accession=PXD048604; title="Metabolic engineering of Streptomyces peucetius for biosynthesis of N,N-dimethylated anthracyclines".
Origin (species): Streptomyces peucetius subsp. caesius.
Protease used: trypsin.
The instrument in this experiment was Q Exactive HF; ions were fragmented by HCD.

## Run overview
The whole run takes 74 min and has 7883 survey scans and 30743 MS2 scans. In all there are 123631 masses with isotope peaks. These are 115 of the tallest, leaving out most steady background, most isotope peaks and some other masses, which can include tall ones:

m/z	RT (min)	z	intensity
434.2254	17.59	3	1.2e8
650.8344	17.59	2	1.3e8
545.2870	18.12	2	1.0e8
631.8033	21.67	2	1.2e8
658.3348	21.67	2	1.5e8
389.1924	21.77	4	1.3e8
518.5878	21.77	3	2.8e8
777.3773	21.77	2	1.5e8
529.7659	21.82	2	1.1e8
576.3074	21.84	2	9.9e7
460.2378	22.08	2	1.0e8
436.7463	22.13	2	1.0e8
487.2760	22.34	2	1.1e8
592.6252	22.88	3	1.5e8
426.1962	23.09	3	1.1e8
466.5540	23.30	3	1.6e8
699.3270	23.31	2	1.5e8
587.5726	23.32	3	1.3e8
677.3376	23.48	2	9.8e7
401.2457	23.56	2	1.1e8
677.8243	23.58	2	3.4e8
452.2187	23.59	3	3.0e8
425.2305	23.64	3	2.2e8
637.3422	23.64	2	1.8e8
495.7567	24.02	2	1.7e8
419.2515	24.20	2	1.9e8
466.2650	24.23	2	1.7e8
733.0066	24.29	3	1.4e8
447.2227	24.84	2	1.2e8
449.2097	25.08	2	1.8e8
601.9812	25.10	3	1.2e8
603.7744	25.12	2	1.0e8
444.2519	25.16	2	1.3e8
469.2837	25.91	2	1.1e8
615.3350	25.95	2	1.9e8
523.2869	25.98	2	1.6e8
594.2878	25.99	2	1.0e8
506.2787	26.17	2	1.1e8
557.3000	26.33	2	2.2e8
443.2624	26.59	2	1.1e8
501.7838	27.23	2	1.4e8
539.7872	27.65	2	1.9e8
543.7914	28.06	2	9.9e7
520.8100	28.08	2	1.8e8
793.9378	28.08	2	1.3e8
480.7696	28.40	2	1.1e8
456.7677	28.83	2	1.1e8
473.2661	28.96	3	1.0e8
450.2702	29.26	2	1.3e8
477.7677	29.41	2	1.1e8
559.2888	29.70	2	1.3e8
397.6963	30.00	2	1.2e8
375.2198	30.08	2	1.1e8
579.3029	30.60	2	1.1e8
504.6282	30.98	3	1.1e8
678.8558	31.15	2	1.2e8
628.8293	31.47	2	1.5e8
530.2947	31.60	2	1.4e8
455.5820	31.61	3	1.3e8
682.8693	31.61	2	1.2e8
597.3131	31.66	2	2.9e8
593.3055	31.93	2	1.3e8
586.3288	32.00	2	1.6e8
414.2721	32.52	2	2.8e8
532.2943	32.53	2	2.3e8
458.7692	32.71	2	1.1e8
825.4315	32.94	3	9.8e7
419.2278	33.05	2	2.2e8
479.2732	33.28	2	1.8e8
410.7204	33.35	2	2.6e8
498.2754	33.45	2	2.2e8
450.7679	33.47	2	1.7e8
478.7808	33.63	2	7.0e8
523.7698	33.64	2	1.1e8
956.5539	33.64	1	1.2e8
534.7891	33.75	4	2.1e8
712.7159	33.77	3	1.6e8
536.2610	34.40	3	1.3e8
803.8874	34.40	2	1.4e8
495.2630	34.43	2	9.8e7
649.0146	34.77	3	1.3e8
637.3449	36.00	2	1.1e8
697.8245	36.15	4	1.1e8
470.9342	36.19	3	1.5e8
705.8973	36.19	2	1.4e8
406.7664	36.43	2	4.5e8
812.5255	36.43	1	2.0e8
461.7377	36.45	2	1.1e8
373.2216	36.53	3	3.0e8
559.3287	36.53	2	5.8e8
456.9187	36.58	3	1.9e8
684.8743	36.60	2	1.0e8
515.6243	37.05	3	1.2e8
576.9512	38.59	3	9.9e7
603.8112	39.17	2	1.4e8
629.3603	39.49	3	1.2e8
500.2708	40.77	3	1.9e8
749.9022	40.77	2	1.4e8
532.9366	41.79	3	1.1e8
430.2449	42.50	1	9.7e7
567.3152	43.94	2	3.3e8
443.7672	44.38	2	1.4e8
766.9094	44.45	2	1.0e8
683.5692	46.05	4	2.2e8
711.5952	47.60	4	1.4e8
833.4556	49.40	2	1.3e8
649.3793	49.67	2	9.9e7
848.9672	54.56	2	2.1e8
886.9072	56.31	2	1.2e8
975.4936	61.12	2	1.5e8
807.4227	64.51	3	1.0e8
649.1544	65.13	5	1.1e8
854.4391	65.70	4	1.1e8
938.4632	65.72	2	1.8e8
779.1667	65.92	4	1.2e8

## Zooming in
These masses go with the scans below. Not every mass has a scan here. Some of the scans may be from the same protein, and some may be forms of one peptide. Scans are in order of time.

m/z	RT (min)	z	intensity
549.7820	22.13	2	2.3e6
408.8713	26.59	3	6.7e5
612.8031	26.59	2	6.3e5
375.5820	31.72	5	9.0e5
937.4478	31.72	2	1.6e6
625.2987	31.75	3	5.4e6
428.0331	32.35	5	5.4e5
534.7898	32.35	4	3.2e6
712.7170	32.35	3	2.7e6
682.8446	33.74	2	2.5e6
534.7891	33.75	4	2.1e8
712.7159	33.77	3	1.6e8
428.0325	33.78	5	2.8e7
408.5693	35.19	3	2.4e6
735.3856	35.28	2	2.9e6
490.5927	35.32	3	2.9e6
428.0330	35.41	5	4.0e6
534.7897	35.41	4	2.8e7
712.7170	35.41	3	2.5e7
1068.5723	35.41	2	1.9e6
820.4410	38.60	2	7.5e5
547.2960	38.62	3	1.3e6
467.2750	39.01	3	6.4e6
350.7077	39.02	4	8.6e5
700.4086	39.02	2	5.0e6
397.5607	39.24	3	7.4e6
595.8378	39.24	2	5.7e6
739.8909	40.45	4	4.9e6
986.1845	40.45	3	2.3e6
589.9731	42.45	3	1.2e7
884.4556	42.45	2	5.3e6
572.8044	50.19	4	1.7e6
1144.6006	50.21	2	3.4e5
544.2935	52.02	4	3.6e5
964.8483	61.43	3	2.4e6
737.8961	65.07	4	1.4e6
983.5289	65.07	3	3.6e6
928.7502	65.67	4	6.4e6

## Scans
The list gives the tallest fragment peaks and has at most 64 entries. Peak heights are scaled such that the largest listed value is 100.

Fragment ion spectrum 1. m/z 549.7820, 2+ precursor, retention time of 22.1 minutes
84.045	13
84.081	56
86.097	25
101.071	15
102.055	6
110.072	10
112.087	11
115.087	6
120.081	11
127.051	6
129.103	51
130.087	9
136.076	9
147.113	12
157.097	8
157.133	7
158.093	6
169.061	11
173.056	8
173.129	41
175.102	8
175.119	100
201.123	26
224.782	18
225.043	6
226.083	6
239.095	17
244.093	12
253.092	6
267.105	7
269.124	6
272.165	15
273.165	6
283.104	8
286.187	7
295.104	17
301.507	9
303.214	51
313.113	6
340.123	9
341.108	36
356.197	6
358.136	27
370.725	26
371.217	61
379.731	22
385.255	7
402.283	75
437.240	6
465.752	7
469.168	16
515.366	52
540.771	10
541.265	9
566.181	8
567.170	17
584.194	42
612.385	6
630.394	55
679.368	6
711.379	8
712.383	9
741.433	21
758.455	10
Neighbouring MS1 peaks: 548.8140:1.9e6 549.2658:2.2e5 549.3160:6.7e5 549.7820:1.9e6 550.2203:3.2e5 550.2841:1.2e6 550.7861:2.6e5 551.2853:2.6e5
Annotated peaks: 175.119 = y1 +R, 303.214 = y2 +K, 402.283 = y3 +V, 515.366 = y4 +I, 630.394 = y5 +D, 758.455 = y6 +Q, 379.731 = y6++, 437.240 = y7++ +D, 465.752 = y8++ +G, 169.061 = b2 +(pyro)-QG, 226.083 = b3 +G, 341.108 = b4 +D, 469.168 = b5 +Q, 584.194 = b6 +D, 158.093 = y1-NH3, 286.187 = y2-NH3, 385.255 = y3-NH3, 612.385 = y5-H2O, 741.433 = y6-NH3, 370.725 = y6-H2O++, 371.217 = y6-NH3++, 566.181 = b6-H2O, 567.170 = b6-NH3, 84.045 = a1, 313.113 = a4, 540.771 = p-H2O++, 541.265 = p-NH3++, 173.056 = int(GD), 244.093 = int(DQ), 358.136 = int(GGDQ), 84.081 = imm K-NH3, 86.097 = imm L/I, 101.071 = imm Q, 112.087 = imm R-NH3
Candidates, best first:
1) (pyro)-QGGDQDIVKR | secure, 99%

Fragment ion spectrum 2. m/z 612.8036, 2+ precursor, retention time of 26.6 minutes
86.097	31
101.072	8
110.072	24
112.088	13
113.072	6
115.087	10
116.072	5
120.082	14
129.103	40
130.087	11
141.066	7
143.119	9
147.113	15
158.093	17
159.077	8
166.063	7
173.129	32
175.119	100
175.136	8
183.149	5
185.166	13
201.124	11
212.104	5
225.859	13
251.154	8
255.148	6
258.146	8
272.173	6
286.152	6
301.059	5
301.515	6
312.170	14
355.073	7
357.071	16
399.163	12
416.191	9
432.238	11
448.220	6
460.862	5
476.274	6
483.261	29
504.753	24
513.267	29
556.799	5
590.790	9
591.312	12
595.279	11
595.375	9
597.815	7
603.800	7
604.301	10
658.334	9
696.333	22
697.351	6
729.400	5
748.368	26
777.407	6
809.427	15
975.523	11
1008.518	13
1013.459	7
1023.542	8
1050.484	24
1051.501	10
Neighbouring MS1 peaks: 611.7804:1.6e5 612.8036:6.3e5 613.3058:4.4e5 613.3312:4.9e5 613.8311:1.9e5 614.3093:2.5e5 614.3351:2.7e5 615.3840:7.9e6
Annotated peaks: 175.119 = y1 +R, 448.220 = y4 +TGD, 595.279 = y5 +F, 696.333 = y6 +T, 809.427 = y7 +I, 483.261 = y8++ +R, 416.191 = b4, 1050.484 = b10, 158.093 = y1-NH3, 399.163 = b4-NH3, 603.800 = p-H2O++, 604.301 = p-NH3++, 86.097 = imm L/I, 112.088 = imm R-NH3, 120.082 = imm F
Candidates, best first:
1) SGDRITFTGDR | probable, 95%

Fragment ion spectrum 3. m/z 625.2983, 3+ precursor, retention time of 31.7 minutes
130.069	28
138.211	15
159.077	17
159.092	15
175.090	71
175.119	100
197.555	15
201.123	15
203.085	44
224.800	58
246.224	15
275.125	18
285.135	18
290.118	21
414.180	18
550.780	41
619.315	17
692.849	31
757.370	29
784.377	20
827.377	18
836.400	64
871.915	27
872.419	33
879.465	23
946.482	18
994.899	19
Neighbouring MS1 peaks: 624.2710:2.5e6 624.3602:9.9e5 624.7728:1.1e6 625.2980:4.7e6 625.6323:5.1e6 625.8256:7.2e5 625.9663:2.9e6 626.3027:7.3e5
Annotated peaks: 175.119 = y1 +R, 550.780 = y8++, 619.315 = y9++ +H, 692.849 = y10++ +F, 757.370 = y11++ +E, 836.400 = y13++ +SA, 871.915 = y14++ +A, 203.085 = b2 +MA, 290.118 = b3 +S, 946.482 = y7-NH3, 784.377 = y12-NH3++, 175.090 = a2, 159.077 = int(AS), 275.125 = int(HH), 285.135 = int(FH), 414.180 = int(EFH), 872.419 = y14++ 13C
Candidates, best first:
1) MASAEFHHFEQLRDR | probable, 85%
2) MASAEFHHFEQIRDR | outside chance, 15%
I/L variants: identical fragment masses.

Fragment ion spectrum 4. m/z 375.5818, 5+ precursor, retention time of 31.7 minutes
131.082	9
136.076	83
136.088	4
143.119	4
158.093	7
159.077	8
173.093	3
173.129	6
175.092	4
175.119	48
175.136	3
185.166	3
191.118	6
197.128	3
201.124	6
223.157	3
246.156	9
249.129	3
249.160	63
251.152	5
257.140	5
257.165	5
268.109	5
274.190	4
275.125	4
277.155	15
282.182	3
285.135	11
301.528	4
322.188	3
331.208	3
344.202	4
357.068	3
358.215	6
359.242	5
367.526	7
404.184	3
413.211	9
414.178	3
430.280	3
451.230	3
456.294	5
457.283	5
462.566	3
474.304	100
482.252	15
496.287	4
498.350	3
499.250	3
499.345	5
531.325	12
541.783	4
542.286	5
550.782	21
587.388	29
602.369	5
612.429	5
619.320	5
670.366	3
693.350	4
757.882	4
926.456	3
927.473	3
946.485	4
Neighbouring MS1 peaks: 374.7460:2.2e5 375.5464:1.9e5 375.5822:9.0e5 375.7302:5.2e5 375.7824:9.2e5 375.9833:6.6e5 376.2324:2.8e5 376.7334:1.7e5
Same neutral mass as scan 3, at another charge and at about the same time. Recurring here: that scan's y1, y8++ and y9++.
Annotated peaks: 175.119 = y1 +R, 344.202 = y5++, 482.252 = y7++ +FE, 550.782 = y8++ +H, 367.526 = y8+++, 619.320 = y9++ +H, 413.211 = y9+++, 158.093 = y1-NH3, 670.366 = y5-NH3, 946.485 = y7-NH3, 541.783 = y8-H2O++, 175.092 = a2, 414.178 = int(EFH), 542.286 = y8-H2O++ 13C
Candidates, best first:
1) MASAEFHHFEQLRDR | favoured, 75%
2) MASAEFHHFEQIRDR | outside chance, 10%
I/L variants: identical fragment masses.

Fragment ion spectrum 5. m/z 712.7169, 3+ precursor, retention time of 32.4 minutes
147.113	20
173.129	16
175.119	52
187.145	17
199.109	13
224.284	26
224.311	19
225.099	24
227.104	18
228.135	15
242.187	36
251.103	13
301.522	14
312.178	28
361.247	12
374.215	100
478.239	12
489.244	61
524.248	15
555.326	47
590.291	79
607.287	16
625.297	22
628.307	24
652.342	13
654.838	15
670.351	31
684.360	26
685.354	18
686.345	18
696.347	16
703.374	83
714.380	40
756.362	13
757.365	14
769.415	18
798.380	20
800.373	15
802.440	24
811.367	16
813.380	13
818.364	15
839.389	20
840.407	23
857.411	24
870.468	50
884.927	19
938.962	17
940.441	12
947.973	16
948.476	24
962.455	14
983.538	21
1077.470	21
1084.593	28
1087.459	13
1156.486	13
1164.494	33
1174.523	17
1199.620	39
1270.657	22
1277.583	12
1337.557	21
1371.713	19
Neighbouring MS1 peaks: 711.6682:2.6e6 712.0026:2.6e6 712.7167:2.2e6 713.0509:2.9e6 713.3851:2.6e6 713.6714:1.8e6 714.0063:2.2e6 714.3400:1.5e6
Annotated peaks: 147.113 = y1 +K, 361.247 = y3 +TI, 555.326 = y5 +GH, 670.351 = y6 +D, 769.415 = y7 +V, 870.468 = y8 +T, 983.538 = y9 +I, 1084.593 = y10 +T, 1199.620 = y11 +D, 1270.657 = y12 +A, 1371.713 = y13 +T, 947.973 = y18++, 242.187 = b2 +LK, 684.360 = b13++, 938.962 = b18++, 652.342 = y6-H2O, 374.215 = b7-H2O++, 948.476 = y18++ 13C
Candidates, best first:
1) LKAEVSHTADTITVDGHTIK | secure, 99%

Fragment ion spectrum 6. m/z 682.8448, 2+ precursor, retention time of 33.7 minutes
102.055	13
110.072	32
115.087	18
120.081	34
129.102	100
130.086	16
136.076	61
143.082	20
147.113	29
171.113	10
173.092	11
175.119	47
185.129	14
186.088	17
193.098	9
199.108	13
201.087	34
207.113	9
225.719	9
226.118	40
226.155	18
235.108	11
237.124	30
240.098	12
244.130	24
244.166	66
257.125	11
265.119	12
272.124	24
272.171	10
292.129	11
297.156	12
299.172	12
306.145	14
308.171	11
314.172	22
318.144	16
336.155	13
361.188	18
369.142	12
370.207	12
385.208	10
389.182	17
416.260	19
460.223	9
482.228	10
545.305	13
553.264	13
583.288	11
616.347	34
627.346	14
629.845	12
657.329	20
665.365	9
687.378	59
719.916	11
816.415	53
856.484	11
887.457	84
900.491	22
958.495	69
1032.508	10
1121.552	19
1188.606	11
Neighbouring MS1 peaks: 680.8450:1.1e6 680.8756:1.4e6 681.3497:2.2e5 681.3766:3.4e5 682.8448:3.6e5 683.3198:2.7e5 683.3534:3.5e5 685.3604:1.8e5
Annotated peaks: 175.119 = y1 +R, 416.260 = y3 +LQ, 545.305 = y4 +E, 616.347 = y5 +A, 687.378 = y6 +A, 816.415 = y7 +E, 887.457 = y8 +A, 958.495 = y9 +A, 1121.552 = y10 +Y, 143.082 = b2 +AA, 244.130 = b3 +T, 226.118 = b3-H2O, 389.182 = b4-H2O, 460.223 = b5-H2O, 115.087 = a2, 173.092 = int(AT), 201.087 = int(AE), 207.113 = int(YA-CO), 235.108 = int(YA), 237.124 = int(TY-CO), 265.119 = int(TY), 272.124 = int(AAE), 306.145 = int(YAA), 314.172 = int(AEL), 318.144 = int(ATY-H2O), 336.155 = int(ATY), 385.208 = int(AAEL), 102.055 = imm E, 136.076 = imm Y
Candidates, best first:
1) AATYAAEAAELQR | secure, 99%

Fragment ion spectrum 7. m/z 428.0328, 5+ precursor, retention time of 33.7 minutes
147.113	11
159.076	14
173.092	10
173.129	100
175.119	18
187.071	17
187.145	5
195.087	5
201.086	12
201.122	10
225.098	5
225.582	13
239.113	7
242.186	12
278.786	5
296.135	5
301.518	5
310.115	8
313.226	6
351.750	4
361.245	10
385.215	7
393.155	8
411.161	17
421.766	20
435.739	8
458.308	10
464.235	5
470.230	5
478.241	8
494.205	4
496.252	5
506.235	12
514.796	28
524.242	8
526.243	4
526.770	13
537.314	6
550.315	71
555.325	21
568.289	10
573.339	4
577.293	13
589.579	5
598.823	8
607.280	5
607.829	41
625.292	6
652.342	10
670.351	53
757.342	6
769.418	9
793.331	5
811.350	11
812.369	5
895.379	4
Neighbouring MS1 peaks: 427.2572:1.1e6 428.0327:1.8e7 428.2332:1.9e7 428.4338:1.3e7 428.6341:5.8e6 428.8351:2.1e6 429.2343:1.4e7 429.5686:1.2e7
The same neutral mass as scan 5, at another charge. The peaks in common include that scan's b2, y1, y3, y5, y6 and y7.
Annotated peaks: 147.113 = y1 +K, 361.245 = y3 +TI, 555.325 = y5 +GH, 670.351 = y6 +D, 769.418 = y7 +V, 385.215 = y7++, 435.739 = y8++ +T, 242.186 = b2 +LK, 313.226 = b3 +A, 526.770 = b10++, 577.293 = b11++ +T, 537.314 = y5-H2O, 652.342 = y6-H2O, 568.289 = b11-H2O++, 296.135 = int(GHT), 310.115 = int(DGH), 411.161 = int(DGHT)
Candidates, best first:
1) LKAEVSHTADTITVDGHTIK | secure, 99%

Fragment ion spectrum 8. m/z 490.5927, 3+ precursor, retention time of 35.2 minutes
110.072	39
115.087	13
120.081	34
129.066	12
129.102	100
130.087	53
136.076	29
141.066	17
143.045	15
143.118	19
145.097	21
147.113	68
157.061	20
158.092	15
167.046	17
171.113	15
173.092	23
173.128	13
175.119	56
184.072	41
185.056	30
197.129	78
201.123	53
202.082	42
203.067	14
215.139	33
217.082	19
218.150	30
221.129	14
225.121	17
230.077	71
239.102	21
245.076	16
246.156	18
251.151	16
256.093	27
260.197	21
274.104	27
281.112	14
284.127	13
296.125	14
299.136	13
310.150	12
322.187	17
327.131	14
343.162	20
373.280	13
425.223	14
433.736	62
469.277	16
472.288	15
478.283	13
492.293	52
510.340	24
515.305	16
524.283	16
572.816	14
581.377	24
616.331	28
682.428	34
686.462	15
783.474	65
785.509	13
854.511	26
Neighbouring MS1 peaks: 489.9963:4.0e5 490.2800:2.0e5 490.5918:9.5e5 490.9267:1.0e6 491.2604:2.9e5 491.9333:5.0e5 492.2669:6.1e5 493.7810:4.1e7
Annotated peaks: 147.113 = y1 +K, 260.197 = y2 +L, 373.280 = y3 +L, 510.340 = y4 +H, 581.377 = y5 +A, 682.428 = y6 +T, 783.474 = y7 +T, 854.511 = y8 +A, 478.283 = y9++ +T, 230.077 = b2 +ND, 343.162 = b3 +L, 129.102 = y1-H2O, 130.087 = y1-NH3, 469.277 = y9-H2O++, 202.082 = a2, 256.093 = int(GDT-H2O), 274.104 = int(GDT), 310.150 = int(TAH), 322.187 = int(AHL), 110.072 = imm H
Candidates, best first:
1) NDLGDTATTAHLLK | secure, 99%

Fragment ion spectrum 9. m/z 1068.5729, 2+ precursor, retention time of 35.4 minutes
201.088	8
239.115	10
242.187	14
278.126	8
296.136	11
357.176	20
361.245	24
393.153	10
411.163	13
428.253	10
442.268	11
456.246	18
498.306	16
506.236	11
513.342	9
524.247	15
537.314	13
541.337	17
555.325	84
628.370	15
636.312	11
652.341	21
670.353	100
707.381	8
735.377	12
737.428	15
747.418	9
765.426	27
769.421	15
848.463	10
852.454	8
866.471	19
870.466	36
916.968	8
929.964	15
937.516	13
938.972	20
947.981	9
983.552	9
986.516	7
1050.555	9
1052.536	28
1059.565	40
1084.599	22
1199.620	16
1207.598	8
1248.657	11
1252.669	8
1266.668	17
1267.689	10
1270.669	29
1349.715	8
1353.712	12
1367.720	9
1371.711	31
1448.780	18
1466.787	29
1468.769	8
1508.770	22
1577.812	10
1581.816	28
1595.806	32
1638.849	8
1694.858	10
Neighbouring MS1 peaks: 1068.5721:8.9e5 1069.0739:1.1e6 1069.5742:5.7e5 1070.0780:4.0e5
Same neutral mass as scan 5, at another charge, but 3 min later. Shared peaks include that scan's y7, y8, y9, y10, y11, y12, y13 and y18++.
Annotated peaks: 361.245 = y3 +TIK, 498.306 = y4 +H, 555.325 = y5 +G, 670.353 = y6 +D, 769.421 = y7 +V, 870.466 = y8 +T, 983.552 = y9 +I, 1084.599 = y10 +T, 1199.620 = y11 +D, 1270.669 = y12 +A, 1371.711 = y13 +T, 1508.770 = y14 +H, 1595.806 = y15 +S, 1694.858 = y16 +V, 947.981 = y18++ +AE, 242.187 = b2 +LK, 442.268 = b4 +AE, 541.337 = b5 +V, 628.370 = b6 +S, 765.426 = b7 +H, 866.471 = b8 +T, 937.516 = b9 +A, 1052.536 = b10 +D, 1266.668 = b12 +TI, 1367.720 = b13 +T, 1466.787 = b14 +V, 1581.816 = b15 +D, 1638.849 = b16 +G, 938.972 = b18++ +HT, 537.314 = y5-H2O, 652.341 = y6-H2O, 852.454 = y8-H2O, 1353.712 = y13-H2O, 747.418 = b7-H2O, 848.463 = b8-H2O, 1248.657 = b12-H2O, 1349.715 = b13-H2O, 1448.780 = b14-H2O, 929.964 = b18-H2O++, 986.516 = b19-H2O++, 513.342 = a5, 737.428 = a7, 1059.565 = p-H2O++, 201.088 = int(AE), 239.115 = int(HT), 278.126 = int(GHT-H2O), 296.136 = int(GHT), 411.163 = int(DGHT), 428.253 = int(KAEV)
Candidates, best first:
1) LKAEVSHTADTITVDGHTIK | secure, 98%

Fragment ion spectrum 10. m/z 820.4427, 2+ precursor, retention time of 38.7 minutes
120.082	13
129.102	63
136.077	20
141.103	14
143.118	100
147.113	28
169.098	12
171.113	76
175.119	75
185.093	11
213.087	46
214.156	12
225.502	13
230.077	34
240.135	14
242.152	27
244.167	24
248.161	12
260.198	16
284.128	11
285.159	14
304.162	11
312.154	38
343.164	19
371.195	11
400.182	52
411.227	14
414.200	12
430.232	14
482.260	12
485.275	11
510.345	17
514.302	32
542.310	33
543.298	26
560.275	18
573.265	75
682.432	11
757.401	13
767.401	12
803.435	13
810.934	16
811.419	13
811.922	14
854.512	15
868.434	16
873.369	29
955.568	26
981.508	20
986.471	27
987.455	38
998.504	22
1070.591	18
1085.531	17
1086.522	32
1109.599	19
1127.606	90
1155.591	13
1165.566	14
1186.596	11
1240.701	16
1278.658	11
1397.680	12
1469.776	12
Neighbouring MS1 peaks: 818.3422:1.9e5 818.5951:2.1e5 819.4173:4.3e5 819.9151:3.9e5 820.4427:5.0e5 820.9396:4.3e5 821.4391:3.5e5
Compared with scan 8, this peptide measures about 170.11 Da heavier. Recurring here: scan 8's y1, y2, y4, y6 and y8. Moved by the same mass: that scan's b2 to 400.182 (b4 here).
Annotated peaks: 147.113 = y1 +K, 260.198 = y2 +L, 510.345 = y4 +HL, 682.432 = y6 +TA, 854.512 = y8 +AT, 955.568 = y9 +T, 1070.591 = y10 +D, 1127.606 = y11 +G, 1240.701 = y12 +L, 1469.776 = y14 +ND, 171.113 = b2 +AV, 285.159 = b3 +N, 400.182 = b4 +D, 129.102 = y1-H2O, 1109.599 = y11-H2O, 143.118 = a2, 811.419 = p-H2O++, 811.922 = p-NH3++, 343.164 = int(NDL)
Candidates, best first:
1) AVNDLGDTATTAHLLK | probable, 90%

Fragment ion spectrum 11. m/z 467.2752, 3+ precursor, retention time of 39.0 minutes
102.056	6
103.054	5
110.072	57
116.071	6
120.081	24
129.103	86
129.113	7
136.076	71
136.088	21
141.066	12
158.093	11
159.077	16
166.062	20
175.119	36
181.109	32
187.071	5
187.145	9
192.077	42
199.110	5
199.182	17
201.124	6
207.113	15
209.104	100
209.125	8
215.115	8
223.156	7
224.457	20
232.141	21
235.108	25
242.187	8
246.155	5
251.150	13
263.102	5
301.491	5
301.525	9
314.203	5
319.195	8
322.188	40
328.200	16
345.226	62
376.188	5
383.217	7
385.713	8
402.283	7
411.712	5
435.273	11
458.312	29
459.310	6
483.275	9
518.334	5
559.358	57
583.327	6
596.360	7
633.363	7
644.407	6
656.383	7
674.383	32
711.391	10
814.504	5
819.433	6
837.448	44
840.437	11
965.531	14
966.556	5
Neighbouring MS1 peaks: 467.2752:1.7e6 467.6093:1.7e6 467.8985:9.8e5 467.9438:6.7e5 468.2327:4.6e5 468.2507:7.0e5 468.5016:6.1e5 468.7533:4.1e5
Annotated peaks: 175.119 = y1 +R, 232.141 = y2 +G, 345.226 = y3 +L, 458.312 = y4 +I, 559.358 = y5 +T, 674.383 = y6 +D, 837.448 = y7 +Y, 483.275 = y8++ +K, 596.360 = y10++ +LL, 209.104 = b2 +AH, 322.188 = b3 +L, 435.273 = b4 +L, 158.093 = y1-NH3, 215.115 = y2-NH3, 328.200 = y3-NH3, 819.433 = y7-H2O, 181.109 = a2, 223.156 = int(HL-CO), 242.187 = int(LK), 251.150 = int(HL), 518.334 = int(LLKY), 110.072 = imm H, 129.113 = imm R, 136.076 = imm Y
Candidates, best first:
1) AHLLKYDTILGR | secure, 99%

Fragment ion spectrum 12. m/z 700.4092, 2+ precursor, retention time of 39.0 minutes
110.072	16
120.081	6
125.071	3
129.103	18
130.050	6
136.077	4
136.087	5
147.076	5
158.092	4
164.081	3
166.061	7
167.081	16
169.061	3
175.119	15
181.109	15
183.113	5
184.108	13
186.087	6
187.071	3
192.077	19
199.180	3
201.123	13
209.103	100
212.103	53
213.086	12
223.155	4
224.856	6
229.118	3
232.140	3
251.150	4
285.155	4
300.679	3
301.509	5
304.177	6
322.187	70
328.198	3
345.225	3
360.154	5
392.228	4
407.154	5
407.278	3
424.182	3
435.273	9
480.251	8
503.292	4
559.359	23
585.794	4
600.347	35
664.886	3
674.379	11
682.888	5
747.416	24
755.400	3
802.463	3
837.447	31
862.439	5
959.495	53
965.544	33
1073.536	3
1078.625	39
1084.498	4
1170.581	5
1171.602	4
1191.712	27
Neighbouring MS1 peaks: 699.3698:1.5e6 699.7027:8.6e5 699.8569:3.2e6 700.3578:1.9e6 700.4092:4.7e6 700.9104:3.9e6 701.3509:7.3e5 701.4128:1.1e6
Same neutral mass as scan 11, in a different charge state and at about the same time. The peaks in common include that scan's b3, b4, y1, y2, y3, y5, y6 and y7.
Annotated peaks: 175.119 = y1 +R, 232.140 = y2 +G, 345.225 = y3 +L, 559.359 = y5 +TI, 674.379 = y6 +D, 837.447 = y7 +Y, 965.544 = y8 +K, 1078.625 = y9 +L, 1191.712 = y10 +L, 664.886 = y11++ +H, 209.103 = b2 +AH, 322.187 = b3 +L, 435.273 = b4 +L, 158.092 = y1-NH3, 328.198 = y3-NH3, 304.177 = b3-H2O, 181.109 = a2, 407.278 = a4, 223.155 = int(HL-CO), 251.150 = int(HL), 110.072 = imm H, 136.077 = imm Y
Candidates, best first:
1) AHLLKYDTILGR | secure, 99%

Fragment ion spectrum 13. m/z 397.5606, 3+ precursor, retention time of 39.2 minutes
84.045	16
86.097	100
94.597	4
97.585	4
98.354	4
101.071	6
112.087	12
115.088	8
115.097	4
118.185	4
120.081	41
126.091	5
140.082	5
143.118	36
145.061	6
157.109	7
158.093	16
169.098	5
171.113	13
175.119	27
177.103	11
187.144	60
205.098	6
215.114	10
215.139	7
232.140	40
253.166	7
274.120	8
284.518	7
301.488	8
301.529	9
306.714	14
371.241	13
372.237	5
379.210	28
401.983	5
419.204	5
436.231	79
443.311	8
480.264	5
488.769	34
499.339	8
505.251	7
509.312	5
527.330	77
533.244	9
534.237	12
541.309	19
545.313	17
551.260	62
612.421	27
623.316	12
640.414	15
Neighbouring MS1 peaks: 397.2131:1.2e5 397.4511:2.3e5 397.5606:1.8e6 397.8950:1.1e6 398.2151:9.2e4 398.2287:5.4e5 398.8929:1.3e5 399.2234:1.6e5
Annotated peaks: 175.119 = y1 +R, 232.140 = y2 +G, 379.210 = y3 +F, 436.231 = y4 +G, 551.260 = y5 +N(deam), 488.769 = y9++, 545.313 = y10++ +I, 215.139 = b2 +TI, 371.241 = b3 +R, 527.330 = b5 +VG, 640.414 = b6 +I, 480.264 = b9++ +N(deam)GF, 157.109 = y1-H2O, 158.093 = y1-NH3, 215.114 = y2-NH3, 419.204 = y4-NH3, 534.237 = y5-NH3, 187.144 = a2, 499.339 = a5, 612.421 = a6, 143.118 = int(GI-CO), 171.113 = int(GI), 177.103 = int(GF-CO), 205.098 = int(GF), 86.097 = imm L/I, 112.087 = imm R-NH3, 120.081 = imm F
Candidates, best first:
1) TIRVGIN(deam)GFGR | secure, 99%

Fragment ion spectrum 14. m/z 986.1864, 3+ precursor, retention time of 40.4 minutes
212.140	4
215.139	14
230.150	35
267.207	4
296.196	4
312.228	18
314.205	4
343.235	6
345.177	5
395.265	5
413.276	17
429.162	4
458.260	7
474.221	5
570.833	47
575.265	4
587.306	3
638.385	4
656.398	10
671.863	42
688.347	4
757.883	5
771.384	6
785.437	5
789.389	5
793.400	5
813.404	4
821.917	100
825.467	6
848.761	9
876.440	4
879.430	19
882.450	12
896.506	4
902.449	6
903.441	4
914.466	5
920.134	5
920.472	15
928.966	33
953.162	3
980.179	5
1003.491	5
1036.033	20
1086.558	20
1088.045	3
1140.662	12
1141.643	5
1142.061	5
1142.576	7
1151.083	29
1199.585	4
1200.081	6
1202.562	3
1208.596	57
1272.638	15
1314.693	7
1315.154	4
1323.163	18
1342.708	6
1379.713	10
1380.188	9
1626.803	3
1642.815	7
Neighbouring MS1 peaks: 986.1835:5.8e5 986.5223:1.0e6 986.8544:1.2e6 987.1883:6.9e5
Annotated peaks: 1140.662 = y10, 570.833 = y10++, 1342.708 = y12 +SD, 671.863 = y12++, 757.883 = y14++ +GD, 793.400 = y15++ +A, 1642.815 = y16 +G, 821.917 = y16++, 879.430 = y17++ +D, 928.966 = y18++ +V, 1036.033 = y20++ +TI, 1151.083 = y22++ +ET, 1208.596 = y23++ +D, 1272.638 = y24++ +K, 1323.163 = y25++ +T, 1379.713 = y26++ +I, 920.134 = y26+++, 953.162 = y27+++ +V, 312.228 = b3 +VVI, 413.276 = b4 +T, 656.398 = b6 +KD, 785.437 = b7 +E, 825.467 = y7-NH3, 896.506 = y8-NH3, 813.404 = y16-NH3++, 1142.061 = y22-H2O++, 1142.576 = y22-NH3++, 1199.585 = y23-H2O++, 1200.081 = y23-NH3++, 395.265 = b4-H2O, 638.385 = b6-H2O, 980.179 = p-H2O+++, 212.140 = int(TK-H2O), 215.139 = int(IT), 230.150 = int(TK), 296.196 = int(VIT-H2O), 314.205 = int(VIT), 343.235 = int(ITK), 345.177 = int(TKD), 458.260 = int(ITKD), 474.221 = int(TKDE), 920.472 = y26+++ 13C
Candidates, best first:
1) VVITKDETTIVDGAGDSDQVAGRVNQIR | secure, 99%

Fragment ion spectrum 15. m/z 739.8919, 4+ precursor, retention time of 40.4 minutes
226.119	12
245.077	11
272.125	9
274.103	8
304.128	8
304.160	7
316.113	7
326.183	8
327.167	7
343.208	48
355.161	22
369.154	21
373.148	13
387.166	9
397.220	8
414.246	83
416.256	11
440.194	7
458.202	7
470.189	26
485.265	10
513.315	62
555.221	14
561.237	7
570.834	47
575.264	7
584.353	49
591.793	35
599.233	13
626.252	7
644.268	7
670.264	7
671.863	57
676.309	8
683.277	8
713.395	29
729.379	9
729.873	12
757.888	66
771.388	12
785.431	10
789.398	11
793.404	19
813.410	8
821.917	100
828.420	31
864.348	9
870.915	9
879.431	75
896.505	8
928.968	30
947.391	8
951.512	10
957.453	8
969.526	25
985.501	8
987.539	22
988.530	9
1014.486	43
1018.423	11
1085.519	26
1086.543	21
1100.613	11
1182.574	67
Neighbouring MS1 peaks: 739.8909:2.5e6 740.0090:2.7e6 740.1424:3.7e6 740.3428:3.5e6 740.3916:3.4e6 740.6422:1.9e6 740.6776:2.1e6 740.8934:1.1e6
The same neutral mass as scan 14, in a different charge state and at about the same time. Recurring here: scan 14's b7, y10++, y12++, y14++, y15++, y16++, y17++ and y18++.
Annotated peaks: 416.256 = y3 +QIR, 570.834 = y10++, 671.863 = y12++ +SD, 729.379 = y13++ +D, 757.888 = y14++ +G, 793.404 = y15++ +A, 821.917 = y16++ +G, 879.431 = y17++ +D, 928.968 = y18++ +V, 985.501 = y19++ +I, 785.431 = b7, 987.539 = b9 +TT, 1100.613 = b10 +I, 1086.543 = b22++, 896.505 = y8-NH3, 813.410 = y16-NH3++, 870.915 = y17-NH3++, 969.526 = b9-H2O, 485.265 = b9-H2O++, 272.125 = int(VDG)
Candidates, best first:
1) VVITKDETTIVDGAGDSDQVAGRVNQIR | probable, 90%

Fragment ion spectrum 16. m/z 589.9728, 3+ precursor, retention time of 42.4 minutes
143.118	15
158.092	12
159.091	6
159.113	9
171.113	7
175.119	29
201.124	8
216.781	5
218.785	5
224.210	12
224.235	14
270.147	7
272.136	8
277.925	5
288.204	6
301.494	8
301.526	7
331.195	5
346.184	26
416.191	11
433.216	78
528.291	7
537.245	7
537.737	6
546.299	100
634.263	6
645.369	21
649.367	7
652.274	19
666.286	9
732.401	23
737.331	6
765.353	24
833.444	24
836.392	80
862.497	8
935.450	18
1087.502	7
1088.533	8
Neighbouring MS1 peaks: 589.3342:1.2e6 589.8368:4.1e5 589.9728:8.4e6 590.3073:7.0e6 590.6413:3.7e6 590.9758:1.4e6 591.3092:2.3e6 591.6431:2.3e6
Annotated peaks: 175.119 = y1 +R, 346.184 = y3 +GN, 433.216 = y4 +S, 546.299 = y5 +L, 645.369 = y6 +V, 732.401 = y7 +S, 833.444 = y8 +T, 171.113 = b2 +AV, 537.245 = b5 +NDH, 652.274 = b6 +D, 765.353 = b7 +L, 836.392 = b8 +A, 158.092 = y1-NH3, 272.136 = y2-NH3, 416.191 = y4-NH3, 528.291 = y5-H2O, 634.263 = b6-H2O, 143.118 = a2, 201.124 = int(VT)
Candidates, best first:
1) AVNDHDLAVTSVLSGNR | secure, 99%

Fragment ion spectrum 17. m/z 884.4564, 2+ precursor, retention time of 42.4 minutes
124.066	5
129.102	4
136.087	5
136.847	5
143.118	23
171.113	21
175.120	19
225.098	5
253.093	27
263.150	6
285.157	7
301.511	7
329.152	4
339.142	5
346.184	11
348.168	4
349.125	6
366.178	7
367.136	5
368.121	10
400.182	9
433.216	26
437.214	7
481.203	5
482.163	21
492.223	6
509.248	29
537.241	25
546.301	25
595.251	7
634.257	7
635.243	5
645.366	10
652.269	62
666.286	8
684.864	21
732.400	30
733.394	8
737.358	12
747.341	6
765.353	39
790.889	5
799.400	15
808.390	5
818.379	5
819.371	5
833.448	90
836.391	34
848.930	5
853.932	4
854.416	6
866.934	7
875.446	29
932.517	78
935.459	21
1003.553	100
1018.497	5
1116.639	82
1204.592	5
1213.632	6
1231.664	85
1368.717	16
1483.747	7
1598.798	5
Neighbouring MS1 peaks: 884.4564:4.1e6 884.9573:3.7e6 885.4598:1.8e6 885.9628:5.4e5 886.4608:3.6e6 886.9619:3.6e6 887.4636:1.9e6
Same neutral mass as scan 16, in a different charge state and at about the same time. Recurring here: that scan's b8, y1, y3, y4, y5, y6, y7 and y8.
Annotated peaks: 175.120 = y1 +R, 346.184 = y3 +GN, 433.216 = y4 +S, 546.301 = y5 +L, 645.366 = y6 +V, 732.400 = y7 +S, 833.448 = y8 +T, 932.517 = y9 +V, 1003.553 = y10 +A, 1116.639 = y11 +L, 1231.664 = y12 +D, 1368.717 = y13 +H, 684.864 = y13++, 1483.747 = y14 +D, 799.400 = y15++ +N, 848.930 = y16++ +V, 171.113 = b2 +AV, 285.157 = b3 +N, 400.182 = b4 +D, 537.241 = b5 +H, 652.269 = b6 +D, 765.353 = b7 +L, 836.391 = b8 +A, 935.459 = b9 +V, 790.889 = y15-NH3++, 634.257 = b6-H2O, 635.243 = b6-NH3, 747.341 = b7-H2O, 818.379 = b8-H2O, 819.371 = b8-NH3, 1018.497 = b10-H2O, 1204.592 = b12-H2O, 143.118 = a2, 509.248 = a5, 737.358 = a7, 808.390 = a8, 875.446 = p-H2O++, 225.098 = int(DH-CO), 253.093 = int(DH), 366.178 = int(HDL), 367.136 = int(NDH), 368.121 = int(DHD), 437.214 = int(HDLA), 481.203 = int(DHDL), 482.163 = int(NDHD)
Candidates, best first:
1) AVNDHDLAVTSVLSGNR | secure, 99%

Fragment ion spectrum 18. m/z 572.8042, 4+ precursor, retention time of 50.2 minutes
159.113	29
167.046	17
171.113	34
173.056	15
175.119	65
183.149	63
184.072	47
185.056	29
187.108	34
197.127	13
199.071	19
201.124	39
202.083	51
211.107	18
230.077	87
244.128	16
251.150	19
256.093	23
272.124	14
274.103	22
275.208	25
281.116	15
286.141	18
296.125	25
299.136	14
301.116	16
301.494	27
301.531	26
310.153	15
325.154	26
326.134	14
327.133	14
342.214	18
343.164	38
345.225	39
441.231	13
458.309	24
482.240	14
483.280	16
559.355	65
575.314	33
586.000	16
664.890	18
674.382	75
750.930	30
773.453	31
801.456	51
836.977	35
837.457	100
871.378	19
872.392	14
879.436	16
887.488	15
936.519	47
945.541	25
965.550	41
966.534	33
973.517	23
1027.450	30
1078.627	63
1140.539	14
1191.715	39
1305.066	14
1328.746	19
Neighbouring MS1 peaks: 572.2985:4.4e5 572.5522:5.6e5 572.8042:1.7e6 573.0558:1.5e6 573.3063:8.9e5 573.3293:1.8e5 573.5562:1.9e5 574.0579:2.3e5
Compared with scan 8, this peptide measures about 818.43 Da heavier. The peaks in common include that scan's b2 and b3. Moved by the same mass, divided by the ion's charge: scan 8's y1 to 965.550 (y8 here), y2 to 1078.627 (y9 here), y3 to 1191.715 (y10 here), y4 to 1328.746 (y11 here), y9++ to 887.488 (y16++ here).
Annotated peaks: 175.119 = y1 +R, 345.225 = y3 +LG, 458.309 = y4 +I, 559.355 = y5 +T, 674.382 = y6 +D, 837.457 = y7 +Y, 965.550 = y8 +K, 483.280 = y8++, 1078.627 = y9 +L, 1191.715 = y10 +L, 1328.746 = y11 +H, 664.890 = y11++, 750.930 = y13++ +TA, 801.456 = y14++ +T, 836.977 = y15++ +A, 887.488 = y16++ +T, 973.517 = y18++ +GD, 230.077 = b2 +ND, 343.164 = b3 +L, 325.154 = b3-H2O, 326.134 = b3-NH3, 871.378 = b9-H2O, 202.083 = a2, 171.113 = int(LG), 173.056 = int(GD), 251.150 = int(HL), 256.093 = int(GDT-H2O), 274.103 = int(GDT), 286.141 = int(DLG), 310.153 = int(TAH)
Candidates, best first:
1) NDLGDTATTAHLLKYDTILGR | secure, 99%

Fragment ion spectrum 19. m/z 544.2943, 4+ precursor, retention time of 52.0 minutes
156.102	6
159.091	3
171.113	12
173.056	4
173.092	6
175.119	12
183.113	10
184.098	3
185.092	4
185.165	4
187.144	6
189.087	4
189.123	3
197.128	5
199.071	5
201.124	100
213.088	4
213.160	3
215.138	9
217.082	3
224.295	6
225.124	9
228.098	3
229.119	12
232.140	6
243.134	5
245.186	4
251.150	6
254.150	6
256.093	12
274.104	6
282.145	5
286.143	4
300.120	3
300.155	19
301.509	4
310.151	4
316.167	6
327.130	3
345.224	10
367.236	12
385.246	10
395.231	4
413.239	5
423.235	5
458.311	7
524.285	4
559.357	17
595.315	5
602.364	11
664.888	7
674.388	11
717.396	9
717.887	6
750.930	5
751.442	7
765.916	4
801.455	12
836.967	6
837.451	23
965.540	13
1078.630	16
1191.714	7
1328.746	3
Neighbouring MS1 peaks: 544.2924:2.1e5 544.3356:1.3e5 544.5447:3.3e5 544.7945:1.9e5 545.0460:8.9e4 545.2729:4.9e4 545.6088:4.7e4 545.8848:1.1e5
Relative to scan 18, the neutral mass is about 114.04 Da lighter. Shared peaks include scan 18's y7, y8, y9, y10, y11++, y13++, y14++ and y15++. Shifted by that mass: scan 18's b3 to 229.119 (b2 here).
Annotated peaks: 175.119 = y1 +R, 232.140 = y2 +G, 345.224 = y3 +L, 458.311 = y4 +I, 559.357 = y5 +T, 674.388 = y6 +D, 837.451 = y7 +Y, 965.540 = y8 +K, 1078.630 = y9 +L, 1191.714 = y10 +L, 664.888 = y11++ +H, 750.930 = y13++ +TA, 801.455 = y14++ +T, 836.967 = y15++ +A, 229.119 = b2 +DL, 286.143 = b3 +G, 201.124 = a2, 171.113 = int(LG), 173.056 = int(GD), 173.092 = int(TA), 187.144 = int(TI-CO), 189.087 = int(DT-CO), 197.128 = int(TI-H2O), 199.071 = int(DT-H2O), 215.138 = int(TI), 217.082 = int(DT), 251.150 = int(HL), 256.093 = int(GDT-H2O), 274.104 = int(GDT), 310.151 = int(TAH), 385.246 = int(TILG), 423.235 = int(TAHL)
Candidates, best first:
1) DLGDTATTAHLLKYDTILGR | secure, 99%

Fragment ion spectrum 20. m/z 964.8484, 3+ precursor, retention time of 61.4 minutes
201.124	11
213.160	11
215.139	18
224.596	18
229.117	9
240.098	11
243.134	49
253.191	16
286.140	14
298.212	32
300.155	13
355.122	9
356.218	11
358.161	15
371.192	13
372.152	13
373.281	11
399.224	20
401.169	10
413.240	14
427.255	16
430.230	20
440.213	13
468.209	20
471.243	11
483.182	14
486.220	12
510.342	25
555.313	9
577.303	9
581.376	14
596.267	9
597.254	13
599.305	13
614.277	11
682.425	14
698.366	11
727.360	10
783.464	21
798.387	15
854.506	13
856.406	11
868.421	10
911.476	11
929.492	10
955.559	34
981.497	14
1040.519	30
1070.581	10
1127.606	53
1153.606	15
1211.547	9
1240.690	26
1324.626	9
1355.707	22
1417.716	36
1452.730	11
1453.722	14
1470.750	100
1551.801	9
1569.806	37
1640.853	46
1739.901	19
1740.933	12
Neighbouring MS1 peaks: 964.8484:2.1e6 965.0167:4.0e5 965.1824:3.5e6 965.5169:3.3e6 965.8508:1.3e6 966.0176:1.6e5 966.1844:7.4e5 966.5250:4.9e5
Against scan 10, this peptide measures about 1252.65 Da heavier. The peaks in common include that scan's y4, y6, y8, y9, y10, y11 and y12.
Annotated peaks: 373.281 = y3 +LLK, 510.342 = y4 +H, 581.376 = y5 +A, 682.425 = y6 +T, 783.464 = y7 +T, 854.506 = y8 +A, 955.559 = y9 +T, 1070.581 = y10 +D, 1127.606 = y11 +G, 1240.690 = y12 +L, 1355.707 = y13 +D, 1470.750 = y14 +N(deam), 1569.806 = y15 +V, 1640.853 = y16 +A, 1739.901 = y17 +V, 298.212 = b3 +ALL, 427.255 = b4 +E, 555.313 = b5 +Q, 798.387 = b8 +GAD, 911.476 = b9 +I, 1040.519 = b10 +E, 1153.606 = b11 +I, 1452.730 = y14-H2O, 1453.722 = y14-NH3, 727.360 = y14-NH3++, 1551.801 = y15-H2O, 201.124 = int(DI-CO), 213.160 = int(IV), 215.139 = int(LE-CO), 229.117 = int(DI), 243.134 = int(LE), 286.140 = int(AVN(deam)), 300.155 = int(ADI), 356.218 = int(LLE), 358.161 = int(DIE), 371.192 = int(LEQ), 372.152 = int(QGAD), 401.169 = int(AVN(deam)D), 413.240 = int(EIVA), 471.243 = int(DIEI)
Candidates, best first:
1) ALLEQGADIEIVAVN(deam)DLGDTATTAHLLK | secure, 98%

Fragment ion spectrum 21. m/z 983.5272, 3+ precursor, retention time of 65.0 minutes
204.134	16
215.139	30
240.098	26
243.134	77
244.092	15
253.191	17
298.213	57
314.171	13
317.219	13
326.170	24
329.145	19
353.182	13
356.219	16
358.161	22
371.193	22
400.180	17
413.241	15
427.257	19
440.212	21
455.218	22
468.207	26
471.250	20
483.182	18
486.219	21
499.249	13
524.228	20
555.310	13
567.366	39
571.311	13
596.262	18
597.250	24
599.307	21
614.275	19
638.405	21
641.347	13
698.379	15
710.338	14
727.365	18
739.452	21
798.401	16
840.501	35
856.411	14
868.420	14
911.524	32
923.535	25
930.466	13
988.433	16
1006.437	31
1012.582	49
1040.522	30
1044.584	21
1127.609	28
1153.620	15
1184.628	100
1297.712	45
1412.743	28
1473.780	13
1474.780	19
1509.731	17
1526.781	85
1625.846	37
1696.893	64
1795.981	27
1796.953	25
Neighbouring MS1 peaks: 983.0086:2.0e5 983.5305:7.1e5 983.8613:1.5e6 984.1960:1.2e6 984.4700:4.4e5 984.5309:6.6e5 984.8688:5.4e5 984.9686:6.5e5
Annotated peaks: none made
Candidates, best first: unassigned

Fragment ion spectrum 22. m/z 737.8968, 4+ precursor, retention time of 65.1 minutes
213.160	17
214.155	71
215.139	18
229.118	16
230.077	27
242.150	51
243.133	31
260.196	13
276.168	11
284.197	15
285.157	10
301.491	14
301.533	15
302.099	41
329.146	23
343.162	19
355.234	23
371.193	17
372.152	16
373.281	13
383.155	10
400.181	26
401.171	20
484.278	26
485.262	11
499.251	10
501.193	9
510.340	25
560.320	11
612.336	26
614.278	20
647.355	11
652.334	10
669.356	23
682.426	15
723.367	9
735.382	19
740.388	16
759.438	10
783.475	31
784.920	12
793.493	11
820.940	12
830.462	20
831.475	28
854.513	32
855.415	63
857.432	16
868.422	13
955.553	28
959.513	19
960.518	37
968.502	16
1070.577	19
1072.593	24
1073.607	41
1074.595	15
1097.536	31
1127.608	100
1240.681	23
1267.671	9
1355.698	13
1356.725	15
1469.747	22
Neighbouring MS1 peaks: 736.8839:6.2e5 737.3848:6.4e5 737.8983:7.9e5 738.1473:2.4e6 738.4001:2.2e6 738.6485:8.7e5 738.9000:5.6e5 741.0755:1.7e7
Relative to scan 20, this peptide measures about 56.03 Da heavier. Shared peaks include that scan's y6, y7, y8, y9, y10, y11, y12 and y13.
Annotated peaks: 260.196 = y2 +LK, 373.281 = y3 +L, 510.340 = y4 +H, 682.426 = y6 +TA, 783.475 = y7 +T, 854.513 = y8 +A, 955.553 = y9 +T, 1070.577 = y10 +D, 1127.608 = y11 +G, 1240.681 = y12 +L, 1355.698 = y13 +D, 1469.747 = y14 +N, 735.382 = y14++, 784.920 = y15++ +V, 242.150 = b2 +(cam)-AL, 355.234 = b3 +L, 484.278 = b4 +E, 612.336 = b5 +Q, 669.356 = b6 +G, 740.388 = b7 +A, 855.415 = b8 +D, 968.502 = b9 +I, 1097.536 = b10 +E, 652.334 = b6-NH3, 723.367 = b7-NH3, 214.155 = a2, 213.160 = int(IV), 215.139 = int(LE-CO), 229.118 = int(DI), 230.077 = int(ND), 243.133 = int(LE), 284.197 = int(IVA), 285.157 = int(AVN), 329.146 = int(VND), 343.162 = int(NDL), 371.193 = int(LEQ), 372.152 = int(QGAD), 400.181 = int(AVND)
Candidates, best first:
1) (cam)-ALLEQGADIEIVAVNDLGDTATTAHLLK | favoured, 75%

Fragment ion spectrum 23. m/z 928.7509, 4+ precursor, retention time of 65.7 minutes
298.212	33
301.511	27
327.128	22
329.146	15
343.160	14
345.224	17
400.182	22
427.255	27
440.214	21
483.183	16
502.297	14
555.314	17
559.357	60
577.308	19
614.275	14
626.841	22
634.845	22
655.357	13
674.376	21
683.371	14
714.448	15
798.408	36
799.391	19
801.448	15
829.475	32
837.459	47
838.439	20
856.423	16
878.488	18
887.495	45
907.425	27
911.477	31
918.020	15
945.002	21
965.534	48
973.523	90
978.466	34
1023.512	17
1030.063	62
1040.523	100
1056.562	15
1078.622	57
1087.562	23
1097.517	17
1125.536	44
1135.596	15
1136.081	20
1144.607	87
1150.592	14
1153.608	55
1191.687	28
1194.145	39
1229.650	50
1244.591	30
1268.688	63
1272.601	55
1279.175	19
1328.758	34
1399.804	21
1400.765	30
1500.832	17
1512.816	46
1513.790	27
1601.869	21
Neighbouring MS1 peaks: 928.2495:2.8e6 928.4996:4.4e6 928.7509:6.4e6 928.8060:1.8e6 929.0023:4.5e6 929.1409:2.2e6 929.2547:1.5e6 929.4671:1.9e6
Annotated peaks: 345.224 = y3 +LGR, 559.357 = y5 +TI, 674.376 = y6 +D, 837.459 = y7 +Y, 965.534 = y8 +K, 1078.622 = y9 +L, 1191.687 = y10 +L, 1328.758 = y11 +H, 1399.804 = y12 +A, 1500.832 = y13 +T, 1601.869 = y14 +T, 801.448 = y14++, 887.495 = y16++ +TA, 945.002 = y17++ +D, 973.523 = y18++ +G, 1030.063 = y19++ +L, 1087.562 = y20++ +D, 1144.607 = y21++ +N, 1194.145 = y22++ +V, 1229.650 = y23++ +A, 1279.175 = y24++ +V, 298.212 = b3 +ALL, 427.255 = b4 +E, 555.314 = b5 +Q, 683.371 = b7 +GA, 798.408 = b8 +D, 911.477 = b9 +I, 1040.523 = b10 +E, 1153.608 = b11 +I, 878.488 = y16-H2O++, 1136.081 = y21-NH3++, 1023.512 = b10-NH3, 1135.596 = b11-H2O, 329.146 = int(VND), 343.160 = int(NDL), 400.182 = int(AVND)
Candidates, best first:
1) ALLEQGADIEIVAVNDLGDTATTAHLLKYDTILGR selected as M+2 | secure, 99%

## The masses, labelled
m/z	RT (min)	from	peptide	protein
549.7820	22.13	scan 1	(pyro)-QGGDQDIVKR	-
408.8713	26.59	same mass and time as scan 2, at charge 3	SGDRITFTGDR	-
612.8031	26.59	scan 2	SGDRITFTGDR	-
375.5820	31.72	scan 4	MASAEFHHFEQLRDR (I or L uncertain)	-
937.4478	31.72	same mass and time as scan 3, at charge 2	MASAEFHHFEQLRDR	-
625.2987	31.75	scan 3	MASAEFHHFEQLRDR	-
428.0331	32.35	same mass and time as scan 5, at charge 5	LKAEVSHTADTITVDGHTIK	gap
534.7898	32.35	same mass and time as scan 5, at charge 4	LKAEVSHTADTITVDGHTIK	gap
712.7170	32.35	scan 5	LKAEVSHTADTITVDGHTIK	gap
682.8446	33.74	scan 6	AATYAAEAAELQR	-
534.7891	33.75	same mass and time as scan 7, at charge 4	LKAEVSHTADTITVDGHTIK	gap
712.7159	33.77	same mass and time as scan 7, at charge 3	LKAEVSHTADTITVDGHTIK	gap
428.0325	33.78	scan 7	LKAEVSHTADTITVDGHTIK	gap
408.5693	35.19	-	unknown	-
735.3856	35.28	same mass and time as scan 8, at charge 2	NDLGDTATTAHLLK	gap
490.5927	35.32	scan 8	NDLGDTATTAHLLK	gap
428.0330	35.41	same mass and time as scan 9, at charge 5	LKAEVSHTADTITVDGHTIK	gap
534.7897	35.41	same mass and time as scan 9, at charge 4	LKAEVSHTADTITVDGHTIK	gap
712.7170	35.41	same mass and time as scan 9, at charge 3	LKAEVSHTADTITVDGHTIK	gap
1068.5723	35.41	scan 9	LKAEVSHTADTITVDGHTIK	gap
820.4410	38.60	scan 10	AVNDLGDTATTAHLLK	gap
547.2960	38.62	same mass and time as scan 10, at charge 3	AVNDLGDTATTAHLLK	gap
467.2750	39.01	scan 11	AHLLKYDTILGR	gap
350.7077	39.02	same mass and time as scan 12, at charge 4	AHLLKYDTILGR	gap
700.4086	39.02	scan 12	AHLLKYDTILGR	gap
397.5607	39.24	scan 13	TIRVGIN(deam)GFGR	gap
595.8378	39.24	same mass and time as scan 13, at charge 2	TIRVGIN(deam)GFGR	gap
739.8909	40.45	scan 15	VVITKDETTIVDGAGDSDQVAGRVNQIR	-
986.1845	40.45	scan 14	VVITKDETTIVDGAGDSDQVAGRVNQIR	-
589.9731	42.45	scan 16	AVNDHDLAVTSVLSGNR	-
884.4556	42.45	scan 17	AVNDHDLAVTSVLSGNR	-
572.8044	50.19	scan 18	NDLGDTATTAHLLKYDTILGR	gap
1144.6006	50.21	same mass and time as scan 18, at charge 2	NDLGDTATTAHLLKYDTILGR	gap
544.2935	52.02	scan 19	DLGDTATTAHLLKYDTILGR	gap
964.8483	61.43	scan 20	ALLEQGADIEIVAVN(deam)DLGDTATTAHLLK	gap
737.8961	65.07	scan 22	(cam)-ALLEQGADIEIVAVNDLGDTATTAHLLK (uncertain)	gap, if the peptide is right
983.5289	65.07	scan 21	unknown	-
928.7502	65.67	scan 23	ALLEQGADIEIVAVNDLGDTATTAHLLKYDTILGR selected as M+2	gap

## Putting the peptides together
- Scans 5, 7, 8, 9, 10, 11, 12, 13, 18, 19, 20 and 23: 9 peptides of Type I glyceraldehyde-3-phosphate dehydrogenase (gap, A0ABY6I3E6). These scans cover residues 2-12 and 20-74 of its 336 residues. Scan 22 may belong here too.